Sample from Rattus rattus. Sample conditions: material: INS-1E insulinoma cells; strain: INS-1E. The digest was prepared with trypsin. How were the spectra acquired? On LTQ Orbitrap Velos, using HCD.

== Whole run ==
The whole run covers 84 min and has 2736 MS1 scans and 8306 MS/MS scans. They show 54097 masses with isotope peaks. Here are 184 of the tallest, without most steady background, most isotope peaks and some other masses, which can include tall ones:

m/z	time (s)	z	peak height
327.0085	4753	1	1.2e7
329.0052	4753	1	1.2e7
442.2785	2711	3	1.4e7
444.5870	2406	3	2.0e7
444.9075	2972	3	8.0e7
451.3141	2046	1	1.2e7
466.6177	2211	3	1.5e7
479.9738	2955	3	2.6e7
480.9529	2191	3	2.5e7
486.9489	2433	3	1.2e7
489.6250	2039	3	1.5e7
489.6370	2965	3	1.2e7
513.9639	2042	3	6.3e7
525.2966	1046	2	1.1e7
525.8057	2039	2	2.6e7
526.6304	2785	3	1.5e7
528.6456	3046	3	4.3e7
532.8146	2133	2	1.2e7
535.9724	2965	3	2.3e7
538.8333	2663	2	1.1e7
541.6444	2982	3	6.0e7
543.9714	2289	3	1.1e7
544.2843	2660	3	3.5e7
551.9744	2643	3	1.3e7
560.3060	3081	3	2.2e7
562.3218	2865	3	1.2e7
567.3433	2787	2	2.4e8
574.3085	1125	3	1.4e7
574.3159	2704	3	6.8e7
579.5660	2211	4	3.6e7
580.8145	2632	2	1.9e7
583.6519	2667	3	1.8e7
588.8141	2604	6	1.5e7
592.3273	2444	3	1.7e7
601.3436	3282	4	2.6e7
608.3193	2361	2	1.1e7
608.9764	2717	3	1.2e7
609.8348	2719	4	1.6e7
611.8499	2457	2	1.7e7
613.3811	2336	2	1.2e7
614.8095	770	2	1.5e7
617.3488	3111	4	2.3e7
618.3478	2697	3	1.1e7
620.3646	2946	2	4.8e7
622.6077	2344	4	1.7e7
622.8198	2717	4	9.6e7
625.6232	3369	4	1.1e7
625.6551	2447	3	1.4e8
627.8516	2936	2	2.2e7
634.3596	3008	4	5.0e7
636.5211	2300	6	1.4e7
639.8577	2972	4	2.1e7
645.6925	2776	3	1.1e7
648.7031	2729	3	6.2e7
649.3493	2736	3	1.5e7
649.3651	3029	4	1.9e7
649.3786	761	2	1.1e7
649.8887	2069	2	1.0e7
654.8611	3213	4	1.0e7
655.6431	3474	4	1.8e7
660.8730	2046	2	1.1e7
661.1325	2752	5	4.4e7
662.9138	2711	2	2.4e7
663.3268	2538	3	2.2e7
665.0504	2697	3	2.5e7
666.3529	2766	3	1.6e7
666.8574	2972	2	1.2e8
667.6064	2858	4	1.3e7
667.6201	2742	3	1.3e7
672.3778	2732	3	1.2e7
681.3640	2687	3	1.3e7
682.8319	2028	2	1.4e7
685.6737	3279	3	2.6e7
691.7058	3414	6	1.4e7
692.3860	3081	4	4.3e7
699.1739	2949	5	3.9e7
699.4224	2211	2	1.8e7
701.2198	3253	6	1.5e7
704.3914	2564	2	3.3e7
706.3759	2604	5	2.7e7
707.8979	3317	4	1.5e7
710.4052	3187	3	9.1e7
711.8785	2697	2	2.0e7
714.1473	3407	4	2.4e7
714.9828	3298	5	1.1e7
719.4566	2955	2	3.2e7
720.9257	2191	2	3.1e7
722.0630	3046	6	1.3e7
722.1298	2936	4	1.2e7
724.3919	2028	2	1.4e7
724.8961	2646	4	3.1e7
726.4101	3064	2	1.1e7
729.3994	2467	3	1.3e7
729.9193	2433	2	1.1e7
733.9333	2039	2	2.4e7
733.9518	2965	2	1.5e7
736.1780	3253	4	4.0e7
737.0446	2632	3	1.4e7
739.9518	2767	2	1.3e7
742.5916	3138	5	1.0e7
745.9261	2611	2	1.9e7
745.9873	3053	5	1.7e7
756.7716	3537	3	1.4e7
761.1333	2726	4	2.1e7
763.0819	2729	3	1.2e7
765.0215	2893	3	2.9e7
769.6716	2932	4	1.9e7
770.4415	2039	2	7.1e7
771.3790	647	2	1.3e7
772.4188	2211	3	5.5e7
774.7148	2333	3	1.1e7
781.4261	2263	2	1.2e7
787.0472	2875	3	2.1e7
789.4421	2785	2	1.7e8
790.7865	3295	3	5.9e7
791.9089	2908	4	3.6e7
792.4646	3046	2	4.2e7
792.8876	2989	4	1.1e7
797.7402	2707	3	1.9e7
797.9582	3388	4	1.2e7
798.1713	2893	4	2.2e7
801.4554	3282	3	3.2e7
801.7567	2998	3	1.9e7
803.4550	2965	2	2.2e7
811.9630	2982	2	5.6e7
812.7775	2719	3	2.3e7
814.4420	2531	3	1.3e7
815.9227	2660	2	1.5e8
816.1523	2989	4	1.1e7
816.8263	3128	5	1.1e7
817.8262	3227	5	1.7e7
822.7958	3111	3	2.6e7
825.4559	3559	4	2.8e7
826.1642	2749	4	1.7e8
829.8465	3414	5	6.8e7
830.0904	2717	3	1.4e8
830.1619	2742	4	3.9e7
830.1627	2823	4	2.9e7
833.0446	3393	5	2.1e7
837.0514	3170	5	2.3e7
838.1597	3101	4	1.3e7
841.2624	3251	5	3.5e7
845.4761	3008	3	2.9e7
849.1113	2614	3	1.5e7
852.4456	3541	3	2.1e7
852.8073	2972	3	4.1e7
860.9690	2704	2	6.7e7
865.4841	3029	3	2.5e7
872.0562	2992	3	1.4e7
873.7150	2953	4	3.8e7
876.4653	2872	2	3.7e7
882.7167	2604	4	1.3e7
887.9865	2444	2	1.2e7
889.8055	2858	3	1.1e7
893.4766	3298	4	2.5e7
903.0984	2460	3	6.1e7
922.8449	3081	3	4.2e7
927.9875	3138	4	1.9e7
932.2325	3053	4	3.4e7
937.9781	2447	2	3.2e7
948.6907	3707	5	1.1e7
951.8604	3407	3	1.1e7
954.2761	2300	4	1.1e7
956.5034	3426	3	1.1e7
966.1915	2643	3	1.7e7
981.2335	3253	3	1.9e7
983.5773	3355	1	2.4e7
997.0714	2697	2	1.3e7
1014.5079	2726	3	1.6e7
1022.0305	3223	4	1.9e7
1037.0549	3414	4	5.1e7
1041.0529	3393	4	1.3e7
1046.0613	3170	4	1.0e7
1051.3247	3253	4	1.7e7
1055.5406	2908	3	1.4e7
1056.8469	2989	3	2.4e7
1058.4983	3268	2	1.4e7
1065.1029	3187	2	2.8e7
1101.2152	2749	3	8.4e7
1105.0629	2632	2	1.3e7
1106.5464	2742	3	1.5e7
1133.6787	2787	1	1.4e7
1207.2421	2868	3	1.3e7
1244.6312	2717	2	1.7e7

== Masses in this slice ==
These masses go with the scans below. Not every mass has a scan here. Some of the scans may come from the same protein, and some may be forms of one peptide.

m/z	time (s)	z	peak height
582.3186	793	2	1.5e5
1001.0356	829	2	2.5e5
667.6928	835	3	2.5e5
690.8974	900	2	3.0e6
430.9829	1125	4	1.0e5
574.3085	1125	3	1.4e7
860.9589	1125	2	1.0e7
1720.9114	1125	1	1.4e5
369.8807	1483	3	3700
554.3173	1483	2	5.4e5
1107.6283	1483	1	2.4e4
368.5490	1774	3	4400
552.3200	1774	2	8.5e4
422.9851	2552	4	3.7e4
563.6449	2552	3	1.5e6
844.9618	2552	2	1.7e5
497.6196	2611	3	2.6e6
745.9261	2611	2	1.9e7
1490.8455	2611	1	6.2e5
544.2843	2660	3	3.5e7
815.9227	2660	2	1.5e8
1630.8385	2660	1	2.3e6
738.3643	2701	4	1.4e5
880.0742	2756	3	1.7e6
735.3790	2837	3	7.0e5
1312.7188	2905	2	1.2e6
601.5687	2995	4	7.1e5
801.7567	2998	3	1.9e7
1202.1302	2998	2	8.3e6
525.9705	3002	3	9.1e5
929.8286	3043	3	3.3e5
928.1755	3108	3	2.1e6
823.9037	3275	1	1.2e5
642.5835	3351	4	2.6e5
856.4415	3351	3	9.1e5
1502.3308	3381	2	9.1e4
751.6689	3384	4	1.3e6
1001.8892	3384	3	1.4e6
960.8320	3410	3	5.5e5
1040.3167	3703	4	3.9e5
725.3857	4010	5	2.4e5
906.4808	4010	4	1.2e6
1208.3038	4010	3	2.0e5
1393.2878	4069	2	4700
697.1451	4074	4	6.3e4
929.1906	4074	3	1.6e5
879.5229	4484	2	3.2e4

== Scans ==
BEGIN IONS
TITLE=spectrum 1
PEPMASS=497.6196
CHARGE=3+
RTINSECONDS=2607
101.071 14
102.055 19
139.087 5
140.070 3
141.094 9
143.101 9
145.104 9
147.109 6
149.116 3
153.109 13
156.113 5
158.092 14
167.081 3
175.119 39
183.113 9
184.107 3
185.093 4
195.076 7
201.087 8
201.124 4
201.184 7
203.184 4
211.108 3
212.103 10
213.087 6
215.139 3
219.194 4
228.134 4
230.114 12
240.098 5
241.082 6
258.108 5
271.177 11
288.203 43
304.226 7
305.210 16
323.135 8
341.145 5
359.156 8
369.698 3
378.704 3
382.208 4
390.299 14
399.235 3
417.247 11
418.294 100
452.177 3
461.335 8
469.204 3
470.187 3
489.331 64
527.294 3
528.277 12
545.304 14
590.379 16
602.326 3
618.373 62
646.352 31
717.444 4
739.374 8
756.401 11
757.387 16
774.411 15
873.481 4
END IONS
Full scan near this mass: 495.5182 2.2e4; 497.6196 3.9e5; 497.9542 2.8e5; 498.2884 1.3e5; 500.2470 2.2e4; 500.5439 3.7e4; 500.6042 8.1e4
Sequence: [iTRAQ8plex]-LAEVQTQELR
Estimated probability: 0.99
Could also be: none in contention
Source protein: Diablo IAP-binding mitochondrial protein (Diablol1, D4A7Z5, Rattus norvegicus)
Explained peaks:
| m/z | ion |
|---|---|
| 418.294 | b1 |
| 489.331 | b2 |
| 618.373 | b3 |
| 288.203 | y2 |
| 175.119 | y1 |
| 646.352 | y5 |
| 102.055 | imm(E) |
| 305.210 | cleaved tag |
| 590.379 | a3 |
| 757.387 | y6-NH3 |
| 774.411 | y6 |
| 390.299 | a1 |
| 101.071 | imm(Q) |
| 158.092 | y1-NH3 |
| 545.304 | y4 |
| 528.277 | y4-NH3 |
| 230.114 | int. QT |
| 417.247 | y3 |
| 756.401 | y6-H2O |
| 271.177 | y2-NH3 |
| 212.103 | int. QT-H2O |
| 201.087 | int. AE |
| 461.335 | a2 |
| 359.156 | int. TQE |
| 258.108 | int. QE |
| 341.145 | int. TQE-H2O |
| 240.098 | int. QE-H2O |
| 717.444 | b4 |
| 873.481 | y7 |
| 228.134 | int. VQ |
| 527.294 | y4-H2O |
| 399.235 | y3-H2O |
| 378.704 | y6-H2O++ |

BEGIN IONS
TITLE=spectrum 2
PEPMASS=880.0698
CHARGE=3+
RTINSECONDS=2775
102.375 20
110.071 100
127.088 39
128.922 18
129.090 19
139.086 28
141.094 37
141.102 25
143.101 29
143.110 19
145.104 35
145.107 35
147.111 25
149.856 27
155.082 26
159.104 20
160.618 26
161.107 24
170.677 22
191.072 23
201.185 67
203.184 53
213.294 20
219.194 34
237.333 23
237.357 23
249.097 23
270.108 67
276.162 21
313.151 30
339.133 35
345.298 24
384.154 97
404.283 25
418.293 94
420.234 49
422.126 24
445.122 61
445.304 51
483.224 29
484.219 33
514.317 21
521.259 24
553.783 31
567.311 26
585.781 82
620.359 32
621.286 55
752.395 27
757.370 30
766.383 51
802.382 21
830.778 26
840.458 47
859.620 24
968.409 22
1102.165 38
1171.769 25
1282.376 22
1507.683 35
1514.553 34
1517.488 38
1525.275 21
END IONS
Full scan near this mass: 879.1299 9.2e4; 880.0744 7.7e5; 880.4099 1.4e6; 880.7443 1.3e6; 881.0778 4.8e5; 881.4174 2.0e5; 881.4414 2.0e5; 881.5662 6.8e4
Sequence: no reliable match

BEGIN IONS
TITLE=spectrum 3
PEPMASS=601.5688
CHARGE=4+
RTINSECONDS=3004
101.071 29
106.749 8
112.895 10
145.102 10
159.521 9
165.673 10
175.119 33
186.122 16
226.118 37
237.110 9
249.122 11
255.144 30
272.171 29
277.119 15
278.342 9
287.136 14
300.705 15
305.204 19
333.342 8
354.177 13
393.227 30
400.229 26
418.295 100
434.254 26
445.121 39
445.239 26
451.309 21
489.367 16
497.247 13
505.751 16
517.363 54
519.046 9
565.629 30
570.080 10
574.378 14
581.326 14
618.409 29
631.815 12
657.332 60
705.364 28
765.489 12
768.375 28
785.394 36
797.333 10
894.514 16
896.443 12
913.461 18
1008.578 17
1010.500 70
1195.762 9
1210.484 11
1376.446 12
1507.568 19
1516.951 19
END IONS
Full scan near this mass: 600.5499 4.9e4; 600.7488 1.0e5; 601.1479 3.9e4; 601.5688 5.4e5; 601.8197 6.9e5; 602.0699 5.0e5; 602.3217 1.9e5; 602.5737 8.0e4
Sequence: [iTRAQ8plex]-LVTFENVTGQPQQGAEQPR
Estimated probability: 0.99
Could also be: none in contention
Source protein: Protein transport protein Sec31A (Sec31a, Q9Z2Q1, Rattus norvegicus)
Explained peaks:
| m/z | ion |
|---|---|
| 418.295 | b1 |
| 1010.500 | y9 |
| 657.332 | y6 |
| 517.363 | b2 |
| 226.118 | int. QP |
| 785.394 | y7 |
| 175.119 | y1 |
| 255.144 | y2-NH3 |
| 101.071 | imm(Q) |
| 272.171 | y2 |
| 618.409 | b3 |
| 768.375 | y7-NH3 |
| 400.229 | y3 |
| 913.461 | y8 |
| 1008.578 | b6 |
| 505.751 | y9++ |
| 489.367 | a2 |
| 894.514 | b5 |
| 277.119 | int. FE |
| 287.136 | int. TGQ |
| 354.177 | int. QPQ |
| 497.247 | y9-NH3++ |
| 765.489 | b4 |
| 249.122 | int. TF |

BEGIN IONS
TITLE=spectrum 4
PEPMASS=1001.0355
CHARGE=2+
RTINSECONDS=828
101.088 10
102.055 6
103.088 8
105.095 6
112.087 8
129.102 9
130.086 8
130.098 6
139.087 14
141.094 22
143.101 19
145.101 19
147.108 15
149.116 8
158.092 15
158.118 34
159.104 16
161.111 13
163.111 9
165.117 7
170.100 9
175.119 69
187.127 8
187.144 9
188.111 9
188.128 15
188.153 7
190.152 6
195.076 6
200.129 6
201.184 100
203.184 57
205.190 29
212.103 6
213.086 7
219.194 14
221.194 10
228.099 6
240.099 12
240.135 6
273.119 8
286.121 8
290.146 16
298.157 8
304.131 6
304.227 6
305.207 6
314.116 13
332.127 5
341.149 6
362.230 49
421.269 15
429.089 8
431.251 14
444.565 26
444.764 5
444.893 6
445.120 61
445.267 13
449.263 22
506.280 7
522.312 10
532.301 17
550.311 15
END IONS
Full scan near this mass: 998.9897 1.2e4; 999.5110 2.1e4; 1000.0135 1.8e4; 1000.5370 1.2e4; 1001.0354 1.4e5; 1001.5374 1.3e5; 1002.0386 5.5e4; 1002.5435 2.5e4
Sequence: [iTRAQ8plex]-GSTIETEQK[iTRAQ8plex]EDR
Estimated probability: 0.90
Could also be: none in contention
Source protein: ENAH, actin regulator (Enah, A0A8I6GMP8, Rattus norvegicus)
Explained peaks:
| m/z | ion |
|---|---|
| 175.119 | y1 |
| 362.230 | b1 |
| 449.263 | b2 |
| 532.301 | b3-H2O |
| 290.146 | y2 |
| 158.092 | y1-NH3 |
| 421.269 | a2 |
| 550.311 | b3 |
| 431.251 | b2-H2O |
| 522.312 | a3 |
| 112.087 | imm(R-NH3) |
| 273.119 | y2-NH3 |
| 305.207 | cleaved tag |
| 102.055 | imm(E) |

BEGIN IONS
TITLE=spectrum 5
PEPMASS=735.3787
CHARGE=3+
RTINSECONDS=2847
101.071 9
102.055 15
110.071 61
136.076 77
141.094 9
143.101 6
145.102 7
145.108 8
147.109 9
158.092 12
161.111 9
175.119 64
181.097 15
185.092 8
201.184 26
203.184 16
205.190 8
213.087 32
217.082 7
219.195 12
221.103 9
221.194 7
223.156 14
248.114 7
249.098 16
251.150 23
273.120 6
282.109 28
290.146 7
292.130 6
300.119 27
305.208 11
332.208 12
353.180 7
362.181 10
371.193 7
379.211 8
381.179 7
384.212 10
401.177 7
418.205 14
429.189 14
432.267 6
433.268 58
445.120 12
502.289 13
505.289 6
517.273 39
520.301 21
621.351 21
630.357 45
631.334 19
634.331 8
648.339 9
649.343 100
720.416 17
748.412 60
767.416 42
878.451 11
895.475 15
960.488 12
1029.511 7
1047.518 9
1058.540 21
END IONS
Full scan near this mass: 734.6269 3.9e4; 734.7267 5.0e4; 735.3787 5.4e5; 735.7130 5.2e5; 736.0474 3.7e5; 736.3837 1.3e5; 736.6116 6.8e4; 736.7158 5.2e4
Sequence: [iTRAQ8plex]-QSEVPDSVYQHLVQDR
Estimated probability: 0.99
Could also be: none in contention
Source protein: Arginine-glutamic acid dipeptide repeats protein (Rere, Q62901, Rattus norvegicus)
Explained peaks:
| m/z | ion |
|---|---|
| 649.343 | b3 |
| 136.076 | imm(Y) |
| 175.119 | y1 |
| 110.071 | imm(H) |
| 748.412 | b4 |
| 433.268 | b1 |
| 630.357 | y5 |
| 767.416 | y6 |
| 517.273 | y4 |
| 213.087 | int. PD |
| 282.109 | int. PDS-H2O |
| 300.119 | int. PDS |
| 251.150 | int. HL |
| 621.351 | a3 |
| 520.301 | b2 |
| 1058.540 | y8 |
| 631.334 | b3-H2O |
| 720.416 | a4 |
| 102.055 | imm(E) |
| 895.475 | y7 |
| 223.156 | int. HL-CO |
| 418.205 | y3 |
| 429.189 | int. YQH |
| 502.289 | b2-H2O |
| 158.092 | y1-NH3 |
| 960.488 | b6 |
| 878.451 | y7-NH3 |
| 305.208 | cleaved tag |
| 384.212 | y6++ |
| 101.071 | imm(Q) |
| 1047.518 | b7 |
| 185.092 | int. PD-CO |
| 379.211 | int. QHL |
| 1029.511 | b7-H2O |
| 401.177 | y3-NH3 |
| 217.082 | int. SE |
| 290.146 | y2 |
| 292.130 | int. YQ |
| 273.120 | y2-NH3 |

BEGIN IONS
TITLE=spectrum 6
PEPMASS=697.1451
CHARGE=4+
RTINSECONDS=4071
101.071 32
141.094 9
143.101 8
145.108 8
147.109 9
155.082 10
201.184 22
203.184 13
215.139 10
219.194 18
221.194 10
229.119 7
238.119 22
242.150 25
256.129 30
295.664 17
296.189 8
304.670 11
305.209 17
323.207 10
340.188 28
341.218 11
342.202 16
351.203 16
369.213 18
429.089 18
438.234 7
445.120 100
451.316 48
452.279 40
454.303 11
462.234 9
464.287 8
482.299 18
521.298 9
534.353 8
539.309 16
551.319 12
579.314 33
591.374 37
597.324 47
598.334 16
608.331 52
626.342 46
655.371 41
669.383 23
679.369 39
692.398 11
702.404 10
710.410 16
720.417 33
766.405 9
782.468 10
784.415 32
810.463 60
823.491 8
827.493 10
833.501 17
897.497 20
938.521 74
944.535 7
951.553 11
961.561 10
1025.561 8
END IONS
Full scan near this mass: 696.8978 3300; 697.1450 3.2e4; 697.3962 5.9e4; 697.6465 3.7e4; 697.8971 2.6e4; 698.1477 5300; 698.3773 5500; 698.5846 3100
Sequence: [iTRAQ8plex]-FSSALQPGTLLDLLQIEGM[Oxidation]K[iTRAQ8plex]
Estimated probability: 0.99
Could also be: none in contention
Source protein: Vacuolar protein sorting 37C (Yeast) (Predicted) (Vps37c, M0R461, Rattus norvegicus)
Explained peaks:
| m/z | ion |
|---|---|
| 938.521 | b6 |
| 810.463 | b5 |
| 608.331 | b3-H2O |
| 451.316 | y1 |
| 597.324 | int. PGTLLD |
| 626.342 | b3 |
| 655.371 | y3 |
| 452.279 | b1 |
| 679.369 | b4-H2O |
| 591.374 | y3-CH4SO |
| 720.417 | y4-CH4SO |
| 784.415 | y4 |
| 101.071 | imm(Q) |
| 256.129 | int. PGT |
| 238.119 | int. PGT-H2O |
| 897.497 | y5 |
| 369.213 | int. PGTL |
| 482.299 | int. PGTLL |
| 833.501 | y5-CH4SO |
| 305.209 | cleaved tag |
| 598.334 | int. PGTLLD M+1 |
| 539.309 | b2 |
| 342.202 | int. LLD |
| 961.561 | y6-CH4SO |
| 782.468 | a5 |
| 766.405 | y4-H2O |
| 521.298 | b2-H2O |
| 534.353 | y2-CH4SO |
| 1025.561 | y6 |

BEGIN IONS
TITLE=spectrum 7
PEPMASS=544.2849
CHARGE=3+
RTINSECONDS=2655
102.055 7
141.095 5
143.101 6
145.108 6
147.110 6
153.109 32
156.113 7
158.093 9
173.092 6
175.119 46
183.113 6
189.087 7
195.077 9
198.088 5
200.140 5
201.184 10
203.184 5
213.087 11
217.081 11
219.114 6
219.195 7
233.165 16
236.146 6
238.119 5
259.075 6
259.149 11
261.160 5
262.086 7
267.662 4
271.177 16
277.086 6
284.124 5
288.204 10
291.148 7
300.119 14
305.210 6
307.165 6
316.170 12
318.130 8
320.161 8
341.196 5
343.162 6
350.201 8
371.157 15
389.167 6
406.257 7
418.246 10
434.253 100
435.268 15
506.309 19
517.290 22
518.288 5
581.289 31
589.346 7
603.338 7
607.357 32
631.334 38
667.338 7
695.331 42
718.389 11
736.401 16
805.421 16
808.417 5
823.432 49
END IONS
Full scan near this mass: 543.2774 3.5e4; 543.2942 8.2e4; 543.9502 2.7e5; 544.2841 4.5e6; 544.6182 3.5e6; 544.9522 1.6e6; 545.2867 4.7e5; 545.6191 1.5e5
Sequence: [iTRAQ8plex]-EM[Oxidation]NLSETAFIR
Estimated probability: 0.99
Could also be: none in contention
Source protein: Phenazine biosynthesis-like domain-containing protein (Pbld, Q68G31, Rattus norvegicus)
Explained peaks:
| m/z | ion |
|---|---|
| 434.253 | b1 |
| 823.432 | y7 |
| 175.119 | y1 |
| 695.331 | b3 |
| 631.334 | b3-CH4SO |
| 607.357 | y5 |
| 581.289 | b2 |
| 517.290 | b2-CH4SO |
| 506.309 | y4 |
| 736.401 | y6 |
| 805.421 | y7-H2O |
| 271.177 | y2-NH3 |
| 233.165 | int. FI-CO |
| 435.268 | y3 |
| 300.119 | int. SET-H2O |
| 217.081 | int. SE |
| 718.389 | y6-H2O |
| 418.246 | y3-NH3 |
| 288.204 | y2 |
| 158.093 | y1-NH3 |
| 320.161 | int. TAF |
| 318.130 | int. SET |
| 406.257 | a1 |
| 189.087 | int. SE-CO |
| 667.338 | a3 |
| 589.346 | y5-H2O |
| 102.055 | imm(E) |
| 262.086 | int. M[Oxidation]N |
| 305.210 | cleaved tag |
| 389.167 | int. SETA |
| 173.092 | int. TA |
| 219.114 | int. AF |
| 518.288 | b2-CH4SO M+1 |
| 261.160 | int. FI |
| 808.417 | b4 |

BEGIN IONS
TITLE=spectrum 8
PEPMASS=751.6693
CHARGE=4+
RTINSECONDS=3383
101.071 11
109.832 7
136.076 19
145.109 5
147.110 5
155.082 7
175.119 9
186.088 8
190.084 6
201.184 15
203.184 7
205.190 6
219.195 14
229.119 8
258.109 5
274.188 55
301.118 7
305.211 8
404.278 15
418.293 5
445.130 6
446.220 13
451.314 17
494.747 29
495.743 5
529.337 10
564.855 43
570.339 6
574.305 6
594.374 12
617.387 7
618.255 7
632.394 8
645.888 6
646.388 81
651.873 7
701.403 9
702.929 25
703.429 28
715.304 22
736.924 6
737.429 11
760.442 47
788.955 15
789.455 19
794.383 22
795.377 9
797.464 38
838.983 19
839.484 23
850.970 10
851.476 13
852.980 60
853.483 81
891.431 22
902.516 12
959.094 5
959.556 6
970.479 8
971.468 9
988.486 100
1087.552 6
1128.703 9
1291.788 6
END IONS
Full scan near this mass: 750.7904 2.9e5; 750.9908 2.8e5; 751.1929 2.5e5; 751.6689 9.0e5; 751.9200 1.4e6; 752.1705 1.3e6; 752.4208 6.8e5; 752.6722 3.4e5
Sequence: [iTRAQ8plex]-VVLRGEVAYIDGQVLVPPGYGQDVR
Estimated probability: 0.99
Could also be: none in contention
Source protein: Multifunctional protein CAD (Cad, A0A8I5ZMM2, Rattus norvegicus)
Explained peaks:
| m/z | ion |
|---|---|
| 988.486 | y9 |
| 646.388 | b9++ |
| 853.483 | b13++ M+1 |
| 852.980 | b13++ |
| 274.188 | y2 |
| 760.442 | b11++ |
| 564.855 | b8++ |
| 494.747 | y9++ |
| 703.429 | b10++ M+1 |
| 702.929 | b10++ |
| 891.431 | y8 |
| 794.383 | y7 |
| 136.076 | imm(Y) |
| 789.455 | b12++ M+1 |
| 788.955 | b12++ |
| 404.278 | b1 |
| 446.220 | y8++ |
| 902.516 | b14++ |
| 101.071 | imm(Q) |
| 529.337 | b7++ |
| 1128.703 | b8 |
| 971.468 | y9-H2O M+1 |
| 175.119 | y1 |
| 795.377 | y7 M+1 |
| 970.479 | y9-H2O |
| 229.119 | int. EV |
| 305.211 | cleaved tag |
| 186.088 | int. GQ |
| 301.118 | int. DGQ |
| 618.255 | int. PGYGQD |
| 155.082 | int. PG |
| 1087.552 | y10 |

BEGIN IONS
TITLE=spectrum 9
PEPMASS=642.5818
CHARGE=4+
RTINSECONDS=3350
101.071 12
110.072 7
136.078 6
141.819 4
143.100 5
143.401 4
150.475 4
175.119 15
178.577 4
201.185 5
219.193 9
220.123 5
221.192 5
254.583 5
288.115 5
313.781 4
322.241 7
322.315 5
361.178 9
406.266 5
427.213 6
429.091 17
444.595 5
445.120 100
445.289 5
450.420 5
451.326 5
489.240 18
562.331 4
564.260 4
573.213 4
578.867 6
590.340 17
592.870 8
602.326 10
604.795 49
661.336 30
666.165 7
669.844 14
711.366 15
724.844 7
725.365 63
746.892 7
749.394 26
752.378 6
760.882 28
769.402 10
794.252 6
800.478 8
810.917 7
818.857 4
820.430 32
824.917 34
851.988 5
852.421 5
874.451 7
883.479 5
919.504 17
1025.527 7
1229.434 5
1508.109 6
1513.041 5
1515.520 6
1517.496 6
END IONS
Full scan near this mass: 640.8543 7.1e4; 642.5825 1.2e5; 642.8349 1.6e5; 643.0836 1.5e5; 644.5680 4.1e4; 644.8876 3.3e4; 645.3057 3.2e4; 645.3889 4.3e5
Sequence: [iTRAQ8plex]-W[Dioxidation]EAERAELQAQVAFLQGER
Estimated probability: 0.85
Could also be: other [0.15]
Source protein: Striatin 4 (Strn4, A0A8I6AK86, Rattus norvegicus)
Explained peaks:
| m/z | ion |
|---|---|
| 725.365 | b9++ |
| 604.795 | b7++ |
| 824.917 | b11++ |
| 820.430 | y7 |
| 661.336 | b8++ |
| 760.882 | b10++ |
| 749.394 | y6 |
| 489.240 | y4 |
| 919.504 | y8 |
| 175.119 | y1 |
| 101.071 | imm(Q) |
| 602.326 | y5 |
| 361.178 | y3 |
| 874.451 | b12++ |
| 752.378 | b10-NH3++ |

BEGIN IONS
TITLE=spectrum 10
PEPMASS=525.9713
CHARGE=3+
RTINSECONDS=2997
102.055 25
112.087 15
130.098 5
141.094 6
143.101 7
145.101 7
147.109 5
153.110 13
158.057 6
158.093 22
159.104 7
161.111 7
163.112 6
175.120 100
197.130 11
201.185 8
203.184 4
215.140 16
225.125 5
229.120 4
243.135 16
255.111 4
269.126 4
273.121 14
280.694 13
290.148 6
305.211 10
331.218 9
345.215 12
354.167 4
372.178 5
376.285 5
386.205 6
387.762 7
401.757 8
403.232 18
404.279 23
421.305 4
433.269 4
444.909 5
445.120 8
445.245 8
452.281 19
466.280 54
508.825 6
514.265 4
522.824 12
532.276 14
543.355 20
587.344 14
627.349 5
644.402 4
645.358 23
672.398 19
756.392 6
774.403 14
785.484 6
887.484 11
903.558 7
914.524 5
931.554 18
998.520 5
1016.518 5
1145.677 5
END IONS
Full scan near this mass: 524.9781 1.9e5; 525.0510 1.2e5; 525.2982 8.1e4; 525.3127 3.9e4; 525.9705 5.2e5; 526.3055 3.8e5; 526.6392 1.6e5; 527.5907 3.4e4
Sequence: [iTRAQ8plex]-VRELELELDR
Estimated probability: 0.99
Could also be: none in contention
Source protein: Protein HEXIM1 (Hexim1, Q5M9G1, Rattus norvegicus)
Explained peaks:
| m/z | ion |
|---|---|
| 175.120 | y1 |
| 466.280 | b5++ |
| 102.055 | imm(E) |
| 645.358 | y5 |
| 404.279 | b1 |
| 158.093 | y1-NH3 |
| 543.355 | b2-NH3 |
| 672.398 | b3-NH3 |
| 403.232 | y3 |
| 931.554 | b5 |
| 243.135 | int. EL |
| 215.140 | int. EL-CO |
| 112.087 | imm(R-NH3) |
| 532.276 | y4 |
| 587.344 | b7++ |
| 273.121 | y2-NH3 |
| 774.403 | y6 |
| 280.694 | b2++ |
| 522.824 | b6++ |
| 345.215 | b3++ |
| 887.484 | y7 |
| 305.211 | cleaved tag |
| 401.757 | b4++ |
| 903.558 | a5 |
| 290.148 | y2 |
| 386.205 | y3-NH3 |
| 756.392 | y6-H2O |
| 785.484 | b4-NH3 |
| 225.125 | int. EL-H2O |
| 914.524 | b5-NH3 |
| 998.520 | y8-H2O |
| 376.285 | a1 |
| 627.349 | y5-H2O |
| 372.178 | int. ELE |
| 1016.518 | y8 |
| 514.265 | y4-H2O |
| 354.167 | int. ELE-H2O |
| 229.120 | int. LD |

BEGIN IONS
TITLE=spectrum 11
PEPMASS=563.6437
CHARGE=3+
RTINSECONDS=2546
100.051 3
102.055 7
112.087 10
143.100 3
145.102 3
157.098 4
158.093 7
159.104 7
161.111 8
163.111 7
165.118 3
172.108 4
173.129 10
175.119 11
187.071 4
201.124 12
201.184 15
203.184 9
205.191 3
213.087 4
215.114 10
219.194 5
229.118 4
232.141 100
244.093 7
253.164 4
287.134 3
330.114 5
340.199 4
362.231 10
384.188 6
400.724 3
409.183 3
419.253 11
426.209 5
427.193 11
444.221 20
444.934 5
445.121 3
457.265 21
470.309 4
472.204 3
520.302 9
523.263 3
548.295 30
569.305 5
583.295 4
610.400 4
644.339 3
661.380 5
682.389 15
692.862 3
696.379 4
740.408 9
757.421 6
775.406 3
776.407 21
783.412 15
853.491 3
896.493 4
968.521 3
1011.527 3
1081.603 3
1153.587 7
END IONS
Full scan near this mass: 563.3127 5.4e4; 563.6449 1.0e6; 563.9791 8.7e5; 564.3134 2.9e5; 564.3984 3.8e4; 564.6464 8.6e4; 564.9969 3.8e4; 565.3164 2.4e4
Sequence: [iTRAQ8plex]-GGELDISLRPDGR
Estimated probability: 0.99
Could also be: none in contention
Source protein: Phenazine biosynthesis-like domain-containing protein (Pbld, Q68G31, Rattus norvegicus)
Explained peaks:
| m/z | ion |
|---|---|
| 232.141 | y2 |
| 548.295 | b3 |
| 457.265 | y8++ |
| 776.407 | b5 |
| 444.221 | y4 |
| 783.412 | y7-NH3 |
| 201.124 | int. IS |
| 175.119 | y1 |
| 419.253 | b2 |
| 427.193 | y4-NH3 |
| 215.114 | y2-NH3 |
| 173.129 | int. IS-CO |
| 362.231 | b1 |
| 112.087 | imm(R-NH3) |
| 520.302 | a3 |
| 158.093 | y1-NH3 |
| 102.055 | imm(E) |
| 426.209 | y4-H2O |
| 661.380 | b4 |
| 696.379 | y6-NH3 |
| 213.087 | int. PD |
| 229.118 | int. LD |
| 896.493 | y8-NH3 |
| 470.309 | int. ISLR |
| 583.295 | y5-NH3 |
| 187.071 | int. GE |
| 1011.527 | y9-NH3 |
| 400.724 | y7++ |

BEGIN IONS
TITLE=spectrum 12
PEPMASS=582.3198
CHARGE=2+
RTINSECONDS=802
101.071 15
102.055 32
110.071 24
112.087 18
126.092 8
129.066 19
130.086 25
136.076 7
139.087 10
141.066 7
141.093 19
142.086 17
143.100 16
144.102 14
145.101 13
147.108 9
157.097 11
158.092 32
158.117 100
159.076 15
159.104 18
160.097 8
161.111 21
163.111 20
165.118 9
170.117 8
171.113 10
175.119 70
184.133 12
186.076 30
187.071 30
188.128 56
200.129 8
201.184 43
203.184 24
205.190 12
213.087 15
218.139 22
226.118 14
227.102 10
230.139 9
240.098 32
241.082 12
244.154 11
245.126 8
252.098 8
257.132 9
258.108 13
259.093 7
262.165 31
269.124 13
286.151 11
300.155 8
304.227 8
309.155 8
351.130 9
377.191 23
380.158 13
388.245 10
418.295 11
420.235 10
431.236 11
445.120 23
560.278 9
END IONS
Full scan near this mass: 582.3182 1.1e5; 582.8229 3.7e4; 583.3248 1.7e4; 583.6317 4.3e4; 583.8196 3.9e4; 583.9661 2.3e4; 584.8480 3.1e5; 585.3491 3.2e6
Sequence: [iTRAQ8plex]-LGEEQQR
Estimated probability: 0.90
Could also be: none in contention
Source protein: Probable E3 ubiquitin-protein ligase IRF2BPL (Irf2bpl, Q5EIC4, Rattus norvegicus)
Explained peaks:
| m/z | ion |
|---|---|
| 175.119 | y1 |
| 158.092 | y1-NH3 |
| 102.055 | imm(E) |
| 112.087 | imm(R-NH3) |
| 101.071 | imm(Q) |
| 286.151 | y2-NH3 |
| 431.236 | y3 |
| 418.295 | b1 |
| 560.278 | y4 |

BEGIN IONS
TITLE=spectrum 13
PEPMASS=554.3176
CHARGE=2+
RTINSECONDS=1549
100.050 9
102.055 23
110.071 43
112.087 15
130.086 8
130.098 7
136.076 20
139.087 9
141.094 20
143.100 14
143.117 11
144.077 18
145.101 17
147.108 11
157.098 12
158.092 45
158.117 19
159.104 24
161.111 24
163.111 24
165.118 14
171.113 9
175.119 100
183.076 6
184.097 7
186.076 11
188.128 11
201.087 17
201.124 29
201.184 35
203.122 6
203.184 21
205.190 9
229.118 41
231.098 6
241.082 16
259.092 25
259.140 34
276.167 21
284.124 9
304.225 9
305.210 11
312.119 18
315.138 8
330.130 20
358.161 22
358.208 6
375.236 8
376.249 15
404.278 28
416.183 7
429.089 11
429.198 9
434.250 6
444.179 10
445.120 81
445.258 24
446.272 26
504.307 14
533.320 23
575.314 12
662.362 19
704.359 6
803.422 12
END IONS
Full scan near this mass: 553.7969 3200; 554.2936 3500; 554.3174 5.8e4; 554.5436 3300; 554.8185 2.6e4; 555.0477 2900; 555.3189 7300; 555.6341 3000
Sequence: [iTRAQ8plex]-VEEAVTR
Estimated probability: 0.99
Could also be: none in contention
Source protein: HSPB1-associated protein 1 (Hspbap1, Q5BKC6, Rattus norvegicus)
Explained peaks:
| m/z | ion |
|---|---|
| 175.119 | y1 |
| 158.092 | y1-NH3 |
| 259.140 | y2-NH3 |
| 404.278 | b1 |
| 446.272 | y4 |
| 533.320 | b2 |
| 102.055 | imm(E) |
| 276.167 | y2 |
| 330.130 | int. EEA |
| 662.362 | b3 |
| 312.119 | int. EEA-H2O |
| 112.087 | imm(R-NH3) |
| 575.314 | y5 |
| 305.210 | cleaved tag |
| 429.198 | int. EEAV |
| 375.236 | y3 |
| 704.359 | y6 |
| 358.208 | y3-NH3 |

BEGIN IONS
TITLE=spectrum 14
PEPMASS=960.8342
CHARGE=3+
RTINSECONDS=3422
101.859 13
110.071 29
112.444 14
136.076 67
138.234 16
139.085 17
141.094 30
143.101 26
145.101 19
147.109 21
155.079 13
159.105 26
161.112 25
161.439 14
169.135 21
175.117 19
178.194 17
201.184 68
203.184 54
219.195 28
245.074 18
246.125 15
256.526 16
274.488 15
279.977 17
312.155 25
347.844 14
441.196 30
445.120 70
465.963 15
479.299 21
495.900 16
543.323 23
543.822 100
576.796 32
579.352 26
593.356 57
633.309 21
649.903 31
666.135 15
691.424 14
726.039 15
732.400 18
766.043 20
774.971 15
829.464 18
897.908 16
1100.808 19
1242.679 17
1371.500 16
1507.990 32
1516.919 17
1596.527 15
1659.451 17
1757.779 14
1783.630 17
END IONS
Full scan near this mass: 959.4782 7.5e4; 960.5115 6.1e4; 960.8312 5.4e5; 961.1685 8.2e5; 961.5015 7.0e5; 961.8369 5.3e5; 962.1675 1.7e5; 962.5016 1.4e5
Sequence: no confident match

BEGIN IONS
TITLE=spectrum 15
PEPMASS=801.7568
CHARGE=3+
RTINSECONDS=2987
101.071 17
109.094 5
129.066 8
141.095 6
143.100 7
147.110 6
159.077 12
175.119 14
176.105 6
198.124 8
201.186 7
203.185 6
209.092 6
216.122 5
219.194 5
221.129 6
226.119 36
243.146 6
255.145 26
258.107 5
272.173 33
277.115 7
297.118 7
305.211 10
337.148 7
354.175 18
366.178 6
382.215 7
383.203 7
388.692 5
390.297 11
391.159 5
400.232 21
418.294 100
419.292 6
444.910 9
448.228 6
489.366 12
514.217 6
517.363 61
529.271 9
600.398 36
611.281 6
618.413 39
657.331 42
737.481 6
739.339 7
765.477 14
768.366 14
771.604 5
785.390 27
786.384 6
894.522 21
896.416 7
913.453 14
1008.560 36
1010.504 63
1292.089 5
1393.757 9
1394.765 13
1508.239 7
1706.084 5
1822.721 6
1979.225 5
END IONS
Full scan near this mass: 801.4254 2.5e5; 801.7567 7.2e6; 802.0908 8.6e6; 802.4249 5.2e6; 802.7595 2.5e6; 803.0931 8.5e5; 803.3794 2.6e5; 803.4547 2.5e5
Same neutral mass as scan 3, in a different charge state and at about the same time. The peaks in common include that scan's b6, y1, y2, y3, y6, y7, y8 and y9.
Sequence: [iTRAQ8plex]-LVTFENVTGQPQQGAEQPR
Estimated probability: 0.99
Could also be: none in contention
Source protein: Protein transport protein Sec31A (Sec31a, Q9Z2Q1, Rattus norvegicus)
Explained peaks:
| m/z | ion |
|---|---|
| 418.294 | b1 |
| 1010.504 | y9 |
| 517.363 | b2 |
| 657.331 | y6 |
| 618.413 | b3 |
| 226.119 | int. QP |
| 1008.560 | b6 |
| 600.398 | b3-H2O |
| 272.173 | y2 |
| 785.390 | y7 |
| 255.145 | y2-NH3 |
| 400.232 | y3 |
| 894.522 | b5 |
| 354.175 | int. QPQ |
| 101.071 | imm(Q) |
| 765.477 | b4 |
| 768.366 | y7-NH3 |
| 175.119 | y1 |
| 913.453 | y8 |
| 1394.765 | b10 M+1 |
| 159.077 | int. TG |
| 489.366 | a2 |
| 390.297 | a1 |
| 305.211 | cleaved tag |
| 529.271 | y4 |
| 1393.757 | b10 |
| 198.124 | int. QP-CO |
| 129.066 | int. GA |
| 383.203 | y3-NH3 |
| 896.416 | y8-NH3 |
| 382.215 | y3-H2O |
| 277.115 | int. FE |
| 786.384 | y7 M+1 |
| 419.292 | b1 M+1 |
| 448.228 | y8-H2O++ |
| 737.481 | a4 |
| 611.281 | int. PQQGAE |
| 258.107 | int. EQ |
| 391.159 | int. FEN |

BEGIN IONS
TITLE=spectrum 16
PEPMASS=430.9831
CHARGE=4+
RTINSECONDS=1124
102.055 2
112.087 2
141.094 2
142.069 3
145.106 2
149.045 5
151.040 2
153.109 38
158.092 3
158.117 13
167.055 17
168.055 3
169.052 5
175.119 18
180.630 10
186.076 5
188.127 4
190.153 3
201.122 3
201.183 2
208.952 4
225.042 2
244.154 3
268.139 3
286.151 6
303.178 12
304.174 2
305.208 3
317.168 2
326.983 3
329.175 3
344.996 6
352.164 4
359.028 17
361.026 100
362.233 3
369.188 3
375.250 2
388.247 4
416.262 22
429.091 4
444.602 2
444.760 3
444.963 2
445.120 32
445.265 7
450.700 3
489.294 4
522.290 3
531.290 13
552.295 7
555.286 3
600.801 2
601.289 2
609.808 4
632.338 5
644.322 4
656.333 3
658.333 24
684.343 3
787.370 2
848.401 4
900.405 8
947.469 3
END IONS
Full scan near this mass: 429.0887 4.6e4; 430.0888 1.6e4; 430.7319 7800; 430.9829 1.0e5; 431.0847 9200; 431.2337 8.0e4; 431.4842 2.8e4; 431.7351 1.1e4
Sequence: [iTRAQ8plex]-TPDRVSETDIQR
Estimated probability: 0.99
Could also be: none in contention
Source protein: Neuroendocrine protein 7B2 (Scg5, P27682, Rattus norvegicus)
Explained peaks:
| m/z | ion |
|---|---|
| 658.333 | y11++ |
| 416.262 | y3 |
| 175.119 | y1 |
| 531.290 | y4 |
| 303.178 | y2 |
| 552.295 | y9++ |
| 286.151 | y2-NH3 |
| 632.338 | y5 |
| 609.808 | y10++ |
| 158.092 | y1-NH3 |
| 369.188 | int. PDR |
| 555.286 | int. PDRVS |
| 305.208 | cleaved tag |
| 102.055 | imm(E) |
| 600.801 | y10-H2O++ |
| 112.087 | imm(R-NH3) |
| 601.289 | y10-NH3++ |

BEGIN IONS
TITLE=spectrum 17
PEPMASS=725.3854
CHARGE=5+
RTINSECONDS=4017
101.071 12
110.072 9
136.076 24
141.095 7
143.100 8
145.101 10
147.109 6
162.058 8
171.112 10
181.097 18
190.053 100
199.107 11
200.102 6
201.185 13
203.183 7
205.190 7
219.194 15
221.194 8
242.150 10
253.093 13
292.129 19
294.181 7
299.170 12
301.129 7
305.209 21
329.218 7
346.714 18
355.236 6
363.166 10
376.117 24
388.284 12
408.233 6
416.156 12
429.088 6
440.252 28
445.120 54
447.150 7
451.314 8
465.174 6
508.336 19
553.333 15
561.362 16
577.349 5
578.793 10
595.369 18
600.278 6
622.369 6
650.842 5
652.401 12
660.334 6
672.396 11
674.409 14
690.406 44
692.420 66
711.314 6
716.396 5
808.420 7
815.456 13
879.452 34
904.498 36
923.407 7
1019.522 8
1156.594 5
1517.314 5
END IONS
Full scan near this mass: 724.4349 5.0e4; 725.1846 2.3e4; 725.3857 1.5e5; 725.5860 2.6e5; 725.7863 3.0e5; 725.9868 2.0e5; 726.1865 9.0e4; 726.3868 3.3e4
Sequence: [Acetyl]-M[Oxidation]EGAK[iTRAQ8plex]PTLQLVYQAVQALYHDPDPSGK[iTRAQ8plex]
Estimated probability: 0.99
Could also be: none in contention
Source protein: Transportin 3 (Tnpo3, D4AAM0, Rattus norvegicus)
Explained peaks:
| m/z | ion |
|---|---|
| 190.053 | b1 |
| 692.420 | y4 |
| 690.406 | int. EGAK[iTRAQ8plex] |
| 904.498 | y6 |
| 879.452 | b5 |
| 440.252 | int. PTLQ |
| 376.117 | b3 |
| 136.076 | imm(Y) |
| 305.209 | cleaved tag |
| 292.129 | int. YQ |
| 508.336 | y2 |
| 595.369 | y3 |
| 181.097 | int. PT-H2O |
| 346.714 | y4++ |
| 561.362 | int. GAK[iTRAQ8plex] |
| 553.333 | int. PTLQL |
| 674.409 | y4-H2O |
| 815.456 | b5-CH4SO |
| 253.093 | int. HD |
| 299.170 | int. QAV |
| 101.071 | imm(Q) |
| 652.401 | int. PTLQLV |
| 416.156 | int. YHD |
| 199.107 | int. PT |
| 242.150 | int. LQ |
| 363.166 | int. YQA |
| 171.112 | int. AV |
| 578.793 | y8++ |
| 110.072 | imm(H) |
| 1019.522 | y7 |
| 162.058 | a1 |
| 451.314 | y1 |
| 447.150 | b4 |
| 301.129 | int. YH |
| 465.174 | int. HDPD |
| 200.102 | int. QA |
| 355.236 | int. LQL |
| 660.334 | y9++ |
| 716.396 | b10++ |
| 577.349 | y3-H2O |
| 650.842 | b9-H2O++ |
| 1156.594 | y8 |

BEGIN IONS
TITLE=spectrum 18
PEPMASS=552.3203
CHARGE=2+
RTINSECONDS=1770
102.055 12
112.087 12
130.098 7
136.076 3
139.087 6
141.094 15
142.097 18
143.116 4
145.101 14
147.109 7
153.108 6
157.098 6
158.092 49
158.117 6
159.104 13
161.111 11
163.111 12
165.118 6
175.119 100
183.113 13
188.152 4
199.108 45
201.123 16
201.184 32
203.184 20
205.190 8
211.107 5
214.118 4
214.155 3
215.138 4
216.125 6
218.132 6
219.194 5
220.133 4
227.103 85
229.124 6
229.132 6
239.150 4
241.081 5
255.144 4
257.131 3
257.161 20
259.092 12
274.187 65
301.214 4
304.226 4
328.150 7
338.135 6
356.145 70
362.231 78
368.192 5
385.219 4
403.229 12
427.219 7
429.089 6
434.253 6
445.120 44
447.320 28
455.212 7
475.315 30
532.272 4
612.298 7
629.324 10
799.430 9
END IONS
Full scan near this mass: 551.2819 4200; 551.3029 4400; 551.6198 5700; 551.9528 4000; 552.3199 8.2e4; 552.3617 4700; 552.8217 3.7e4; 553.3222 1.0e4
Sequence: [iTRAQ8plex]-GLPEEVR
Estimated probability: 0.99
Could also be: none in contention
Source protein: PR domain zinc finger protein 2 (Prdm2, Q63755, Rattus norvegicus) (or a close relative)
Explained peaks:
| m/z | ion |
|---|---|
| 175.119 | y1 |
| 362.231 | b1 |
| 356.145 | int. PEE |
| 274.187 | y2 |
| 158.092 | y1-NH3 |
| 475.315 | b2 |
| 447.320 | a2 |
| 257.161 | y2-NH3 |
| 102.055 | imm(E) |
| 403.229 | y3 |
| 112.087 | imm(R-NH3) |
| 629.324 | y5 |
| 455.212 | int. PEEV |
| 612.298 | y5-NH3 |
| 338.135 | int. PEE-H2O |
| 532.272 | y4 |
| 385.219 | y3-H2O |

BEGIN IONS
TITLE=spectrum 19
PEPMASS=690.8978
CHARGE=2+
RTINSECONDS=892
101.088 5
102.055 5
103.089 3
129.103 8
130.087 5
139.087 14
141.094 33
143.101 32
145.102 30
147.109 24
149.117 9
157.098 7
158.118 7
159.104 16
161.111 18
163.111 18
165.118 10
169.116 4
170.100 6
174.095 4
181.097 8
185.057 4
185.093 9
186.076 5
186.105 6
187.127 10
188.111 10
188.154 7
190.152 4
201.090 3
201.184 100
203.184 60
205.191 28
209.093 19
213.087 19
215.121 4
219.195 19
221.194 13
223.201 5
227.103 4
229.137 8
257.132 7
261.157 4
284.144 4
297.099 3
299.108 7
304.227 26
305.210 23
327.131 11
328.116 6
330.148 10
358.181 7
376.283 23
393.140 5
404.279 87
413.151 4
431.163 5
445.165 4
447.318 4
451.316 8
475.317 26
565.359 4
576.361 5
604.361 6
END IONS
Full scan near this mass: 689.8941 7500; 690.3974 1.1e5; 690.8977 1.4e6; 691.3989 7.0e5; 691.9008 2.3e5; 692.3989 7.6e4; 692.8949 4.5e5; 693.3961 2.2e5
Sequence: [iTRAQ8plex]-VAEPDNK[iTRAQ8plex]
Estimated probability: 0.75
Could also be: other [0.25]
Source protein: DNA topoisomerase 1 (Top1, Q9WUL0, Rattus norvegicus) (or a close relative), if the peptide is right
Explained peaks:
| m/z | ion |
|---|---|
| 404.279 | b1 |
| 475.317 | b2 |
| 305.210 | cleaved tag |
| 376.283 | a1 |
| 451.316 | y1 |
| 604.361 | b3 |
| 576.361 | a3 |
| 102.055 | imm(E) |
| 447.318 | a2 |
| 565.359 | y2 |

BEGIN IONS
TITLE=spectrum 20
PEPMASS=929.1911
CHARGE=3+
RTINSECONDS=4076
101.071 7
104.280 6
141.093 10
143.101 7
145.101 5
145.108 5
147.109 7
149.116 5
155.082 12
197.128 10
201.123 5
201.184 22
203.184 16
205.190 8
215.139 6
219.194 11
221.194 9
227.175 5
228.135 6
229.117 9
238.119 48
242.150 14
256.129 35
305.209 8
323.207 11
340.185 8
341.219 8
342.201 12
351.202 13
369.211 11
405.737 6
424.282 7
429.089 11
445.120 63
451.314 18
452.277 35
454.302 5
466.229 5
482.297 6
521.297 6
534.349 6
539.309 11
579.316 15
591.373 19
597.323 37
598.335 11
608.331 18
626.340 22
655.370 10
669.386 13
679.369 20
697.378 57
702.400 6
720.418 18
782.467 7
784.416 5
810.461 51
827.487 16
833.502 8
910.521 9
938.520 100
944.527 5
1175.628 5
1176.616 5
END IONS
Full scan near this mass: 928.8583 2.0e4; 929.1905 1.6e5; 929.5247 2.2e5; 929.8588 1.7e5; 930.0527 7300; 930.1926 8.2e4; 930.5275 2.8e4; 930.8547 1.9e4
The same neutral mass as scan 6, at another charge and at about the same time. Shared peaks include that scan's b1, b2, b3, b5, b6, y1, y3 and y4.
Sequence: [iTRAQ8plex]-FSSALQPGTLLDLLQIEGM[Oxidation]K[iTRAQ8plex]
Estimated probability: 0.99
Could also be: none in contention
Source protein: Vacuolar protein sorting 37C (Yeast) (Predicted) (Vps37c, M0R461, Rattus norvegicus)
Explained peaks:
| m/z | ion |
|---|---|
| 938.520 | b6 |
| 697.378 | b4 |
| 810.461 | b5 |
| 238.119 | int. PGT-H2O |
| 597.323 | int. PGTLLD |
| 452.277 | b1 |
| 256.129 | int. PGT |
| 626.340 | b3 |
| 679.369 | b4-H2O |
| 591.373 | y3-CH4SO |
| 451.314 | y1 |
| 720.418 | y4-CH4SO |
| 608.331 | b3-H2O |
| 669.386 | a4 |
| 342.201 | int. LLD |
| 598.335 | int. PGTLLD M+1 |
| 369.211 | int. PGTL |
| 539.309 | b2 |
| 655.370 | y3 |
| 910.521 | a6 |
| 305.209 | cleaved tag |
| 833.502 | y5-CH4SO |
| 424.282 | a1 |
| 782.467 | a5 |
| 101.071 | imm(Q) |
| 482.297 | int. PGTLL |
| 521.297 | b2-H2O |
| 534.349 | y2-CH4SO |
| 1176.616 | b9-NH3 |
| 1175.628 | b9-H2O |
| 784.416 | y4 |

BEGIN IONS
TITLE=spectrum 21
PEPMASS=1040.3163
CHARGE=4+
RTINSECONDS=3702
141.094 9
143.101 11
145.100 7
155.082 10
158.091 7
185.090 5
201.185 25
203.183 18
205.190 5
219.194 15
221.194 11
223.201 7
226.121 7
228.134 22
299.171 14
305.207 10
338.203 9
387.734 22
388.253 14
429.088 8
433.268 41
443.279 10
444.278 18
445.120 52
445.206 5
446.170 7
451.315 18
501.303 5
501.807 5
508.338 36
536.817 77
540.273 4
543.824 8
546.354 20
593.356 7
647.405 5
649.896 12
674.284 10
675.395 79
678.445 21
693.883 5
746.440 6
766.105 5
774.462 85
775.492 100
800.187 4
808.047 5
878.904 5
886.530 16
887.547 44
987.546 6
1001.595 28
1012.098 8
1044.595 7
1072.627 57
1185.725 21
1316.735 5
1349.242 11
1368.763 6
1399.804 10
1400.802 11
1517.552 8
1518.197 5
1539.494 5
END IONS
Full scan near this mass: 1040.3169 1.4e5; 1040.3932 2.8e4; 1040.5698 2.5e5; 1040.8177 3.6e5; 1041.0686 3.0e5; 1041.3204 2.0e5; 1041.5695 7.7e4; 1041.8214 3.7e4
Sequence: [iTRAQ8plex]-QLEVINAIVDPSM[Oxidation]NLDLLM[Oxidation]GNRAPAGSVQPGLGK[iTRAQ8plex]
Estimated probability: 0.90
Could also be: none in contention
Source protein: Centrosomal protein 170B (Cep170b, D4A1G8, Rattus norvegicus)
Explained peaks:
| m/z | ion |
|---|---|
| 775.492 | y5 |
| 774.462 | b4 |
| 675.395 | b3 |
| 536.817 | y8-NH3++ |
| 1072.627 | b7 |
| 887.547 | b5 |
| 433.268 | b1 |
| 508.338 | y2 |
| 1001.595 | b6 |
| 228.134 | int. IN |
| 678.445 | y4 |
| 1185.725 | b8 |
| 546.354 | b2 |
| 451.315 | y1 |
| 886.530 | y6-NH3 |
| 388.253 | y5++ |
| 299.171 | int. INA |
| 1400.802 | b10 M+1 |
| 305.207 | cleaved tag |
| 674.284 | int. PSM[Oxidation]NLD |
| 1399.804 | b10 |
| 155.082 | int. PG |
| 446.170 | int. PSM[Oxidation]N |
| 226.121 | int. QP |
| 1368.763 | y12-NH3 |
| 185.090 | int. PS |
| 501.807 | y7++ |
| 647.405 | a3 |
| 540.273 | int. PAGSVQ |

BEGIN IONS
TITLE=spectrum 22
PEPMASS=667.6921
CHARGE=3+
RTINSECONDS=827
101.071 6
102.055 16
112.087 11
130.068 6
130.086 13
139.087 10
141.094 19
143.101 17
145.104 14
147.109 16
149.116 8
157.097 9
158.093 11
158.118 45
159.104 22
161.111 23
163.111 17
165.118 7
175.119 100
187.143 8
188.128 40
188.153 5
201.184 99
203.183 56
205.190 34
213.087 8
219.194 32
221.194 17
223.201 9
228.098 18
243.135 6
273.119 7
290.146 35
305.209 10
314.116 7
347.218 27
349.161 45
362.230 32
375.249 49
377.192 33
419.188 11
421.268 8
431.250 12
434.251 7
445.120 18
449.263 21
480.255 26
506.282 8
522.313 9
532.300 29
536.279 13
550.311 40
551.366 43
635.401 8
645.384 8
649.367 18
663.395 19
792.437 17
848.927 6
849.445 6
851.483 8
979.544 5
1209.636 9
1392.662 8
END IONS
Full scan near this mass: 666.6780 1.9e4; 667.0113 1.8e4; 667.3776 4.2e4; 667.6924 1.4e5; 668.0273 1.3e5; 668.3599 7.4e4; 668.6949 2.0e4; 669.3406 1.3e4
The same neutral mass as scan 4, at another charge and at about the same time. Recurring here: that scan's b1, b2, b3, y1 and y2.
Sequence: [iTRAQ8plex]-GSTIETEQK[iTRAQ8plex]EDR
Estimated probability: 0.99
Could also be: none in contention
Source protein: ENAH, actin regulator (Enah, A0A8I6GMP8, Rattus norvegicus)
Explained peaks:
| m/z | ion |
|---|---|
| 175.119 | y1 |
| 550.311 | b3 |
| 290.146 | y2 |
| 362.230 | b1 |
| 532.300 | b3-H2O |
| 449.263 | b2 |
| 663.395 | b4 |
| 792.437 | b5 |
| 102.055 | imm(E) |
| 431.250 | b2-H2O |
| 112.087 | imm(R-NH3) |
| 158.093 | y1-NH3 |
| 419.188 | y3 |
| 305.209 | cleaved tag |
| 1209.636 | y7 |
| 522.313 | a3 |
| 421.268 | a2 |
| 645.384 | b4-H2O |
| 635.401 | a4 |
| 851.483 | y4 |
| 273.119 | y2-NH3 |
| 101.071 | imm(Q) |
| 979.544 | y5 |

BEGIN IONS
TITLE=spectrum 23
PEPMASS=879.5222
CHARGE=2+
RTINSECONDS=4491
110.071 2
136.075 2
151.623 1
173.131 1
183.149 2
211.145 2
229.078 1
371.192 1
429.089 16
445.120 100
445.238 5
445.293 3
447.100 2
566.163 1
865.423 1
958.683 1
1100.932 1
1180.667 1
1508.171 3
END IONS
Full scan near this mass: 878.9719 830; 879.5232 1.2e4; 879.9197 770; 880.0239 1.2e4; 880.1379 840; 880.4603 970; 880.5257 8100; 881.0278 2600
Sequence: no peptide assigned

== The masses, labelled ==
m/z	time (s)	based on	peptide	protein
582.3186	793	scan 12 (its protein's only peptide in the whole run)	[iTRAQ8plex]-LGEEQQR	Irf2bpl (rests on one peptide)
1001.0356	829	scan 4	[iTRAQ8plex]-GSTIETEQK[iTRAQ8plex]EDR	Enah
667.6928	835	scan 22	[iTRAQ8plex]-GSTIETEQK[iTRAQ8plex]EDR	Enah
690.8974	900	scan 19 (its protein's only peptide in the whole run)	[iTRAQ8plex]-VAEPDNK[iTRAQ8plex] (uncertain)	Top1 (or a close relative), if the peptide is right (rests on one peptide)
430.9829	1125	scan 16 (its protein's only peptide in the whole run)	[iTRAQ8plex]-TPDRVSETDIQR	Scg5 (rests on one peptide)
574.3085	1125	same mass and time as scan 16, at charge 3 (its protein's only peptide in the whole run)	[iTRAQ8plex]-TPDRVSETDIQR	Scg5 (rests on one peptide)
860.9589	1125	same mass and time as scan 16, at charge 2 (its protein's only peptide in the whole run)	[iTRAQ8plex]-TPDRVSETDIQR	Scg5 (rests on one peptide)
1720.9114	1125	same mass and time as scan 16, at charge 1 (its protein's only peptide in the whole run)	[iTRAQ8plex]-TPDRVSETDIQR	Scg5 (rests on one peptide)
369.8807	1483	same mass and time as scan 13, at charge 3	[iTRAQ8plex]-VEEAVTR	Hspbap1
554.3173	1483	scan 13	[iTRAQ8plex]-VEEAVTR	Hspbap1
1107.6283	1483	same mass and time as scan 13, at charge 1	[iTRAQ8plex]-VEEAVTR	Hspbap1
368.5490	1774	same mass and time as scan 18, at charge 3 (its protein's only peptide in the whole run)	[iTRAQ8plex]-GLPEEVR	Prdm2 (or a close relative) (rests on one peptide)
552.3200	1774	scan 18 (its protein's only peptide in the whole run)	[iTRAQ8plex]-GLPEEVR	Prdm2 (or a close relative) (rests on one peptide)
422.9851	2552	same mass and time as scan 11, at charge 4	[iTRAQ8plex]-GGELDISLRPDGR	Pbld
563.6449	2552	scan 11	[iTRAQ8plex]-GGELDISLRPDGR	Pbld
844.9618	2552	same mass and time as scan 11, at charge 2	[iTRAQ8plex]-GGELDISLRPDGR	Pbld
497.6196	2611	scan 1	[iTRAQ8plex]-LAEVQTQELR	Diablol1
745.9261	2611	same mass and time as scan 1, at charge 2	[iTRAQ8plex]-LAEVQTQELR	Diablol1
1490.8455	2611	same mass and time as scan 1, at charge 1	[iTRAQ8plex]-LAEVQTQELR	Diablol1
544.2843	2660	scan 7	[iTRAQ8plex]-EM[Oxidation]NLSETAFIR	Pbld
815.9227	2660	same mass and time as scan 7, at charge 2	[iTRAQ8plex]-EM[Oxidation]NLSETAFIR	Pbld
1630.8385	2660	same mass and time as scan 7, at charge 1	[iTRAQ8plex]-EM[Oxidation]NLSETAFIR	Pbld
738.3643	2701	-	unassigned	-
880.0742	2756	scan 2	unassigned	-
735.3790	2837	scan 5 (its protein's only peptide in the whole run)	[iTRAQ8plex]-QSEVPDSVYQHLVQDR	Rere (rests on one peptide)
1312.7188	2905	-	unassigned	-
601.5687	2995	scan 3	[iTRAQ8plex]-LVTFENVTGQPQQGAEQPR	Sec31a
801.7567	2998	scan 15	[iTRAQ8plex]-LVTFENVTGQPQQGAEQPR	Sec31a
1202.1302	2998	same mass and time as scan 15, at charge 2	[iTRAQ8plex]-LVTFENVTGQPQQGAEQPR	Sec31a
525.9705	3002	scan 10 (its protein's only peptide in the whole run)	[iTRAQ8plex]-VRELELELDR	Hexim1 (rests on one peptide)
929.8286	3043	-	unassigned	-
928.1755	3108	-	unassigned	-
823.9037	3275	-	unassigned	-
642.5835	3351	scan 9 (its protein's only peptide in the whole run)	[iTRAQ8plex]-W[Dioxidation]EAERAELQAQVAFLQGER	Strn4 (rests on one peptide)
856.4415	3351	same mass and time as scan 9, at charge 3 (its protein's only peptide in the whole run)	[iTRAQ8plex]-W[Dioxidation]EAERAELQAQVAFLQGER	Strn4 (rests on one peptide)
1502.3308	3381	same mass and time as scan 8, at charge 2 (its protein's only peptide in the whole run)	[iTRAQ8plex]-VVLRGEVAYIDGQVLVPPGYGQDVR	Cad (rests on one peptide)
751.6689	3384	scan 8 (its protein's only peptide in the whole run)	[iTRAQ8plex]-VVLRGEVAYIDGQVLVPPGYGQDVR	Cad (rests on one peptide)
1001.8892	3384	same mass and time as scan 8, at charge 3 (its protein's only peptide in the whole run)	[iTRAQ8plex]-VVLRGEVAYIDGQVLVPPGYGQDVR	Cad (rests on one peptide)
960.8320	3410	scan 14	unassigned	-
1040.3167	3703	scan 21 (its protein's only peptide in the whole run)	[iTRAQ8plex]-QLEVINAIVDPSM[Oxidation]NLDLLM[Oxidation]GNRAPAGSVQPGLGK[iTRAQ8plex]	Cep170b (rests on one peptide)
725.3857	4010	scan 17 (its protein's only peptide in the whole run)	[Acetyl]-M[Oxidation]EGAK[iTRAQ8plex]PTLQLVYQAVQALYHDPDPSGK[iTRAQ8plex]	Tnpo3 (rests on one peptide)
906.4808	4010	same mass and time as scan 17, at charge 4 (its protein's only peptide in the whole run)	[Acetyl]-M[Oxidation]EGAK[iTRAQ8plex]PTLQLVYQAVQALYHDPDPSGK[iTRAQ8plex]	Tnpo3 (rests on one peptide)
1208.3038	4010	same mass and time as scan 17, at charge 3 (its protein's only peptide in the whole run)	[Acetyl]-M[Oxidation]EGAK[iTRAQ8plex]PTLQLVYQAVQALYHDPDPSGK[iTRAQ8plex]	Tnpo3 (rests on one peptide)
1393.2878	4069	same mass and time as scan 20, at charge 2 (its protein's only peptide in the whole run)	[iTRAQ8plex]-FSSALQPGTLLDLLQIEGM[Oxidation]K[iTRAQ8plex]	Vps37c (rests on one peptide)
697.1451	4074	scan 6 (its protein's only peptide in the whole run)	[iTRAQ8plex]-FSSALQPGTLLDLLQIEGM[Oxidation]K[iTRAQ8plex]	Vps37c (rests on one peptide)
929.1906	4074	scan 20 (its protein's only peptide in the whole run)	[iTRAQ8plex]-FSSALQPGTLLDLLQIEGM[Oxidation]K[iTRAQ8plex]	Vps37c (rests on one peptide)
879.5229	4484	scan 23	unassigned	-

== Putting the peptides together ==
- Scans 7 and 11: 2 peptides of Phenazine biosynthesis-like domain-containing protein (Pbld, Q68G31, Rattus norvegicus). These scans cover residues 41-51 and 259-271 of its 288 residues.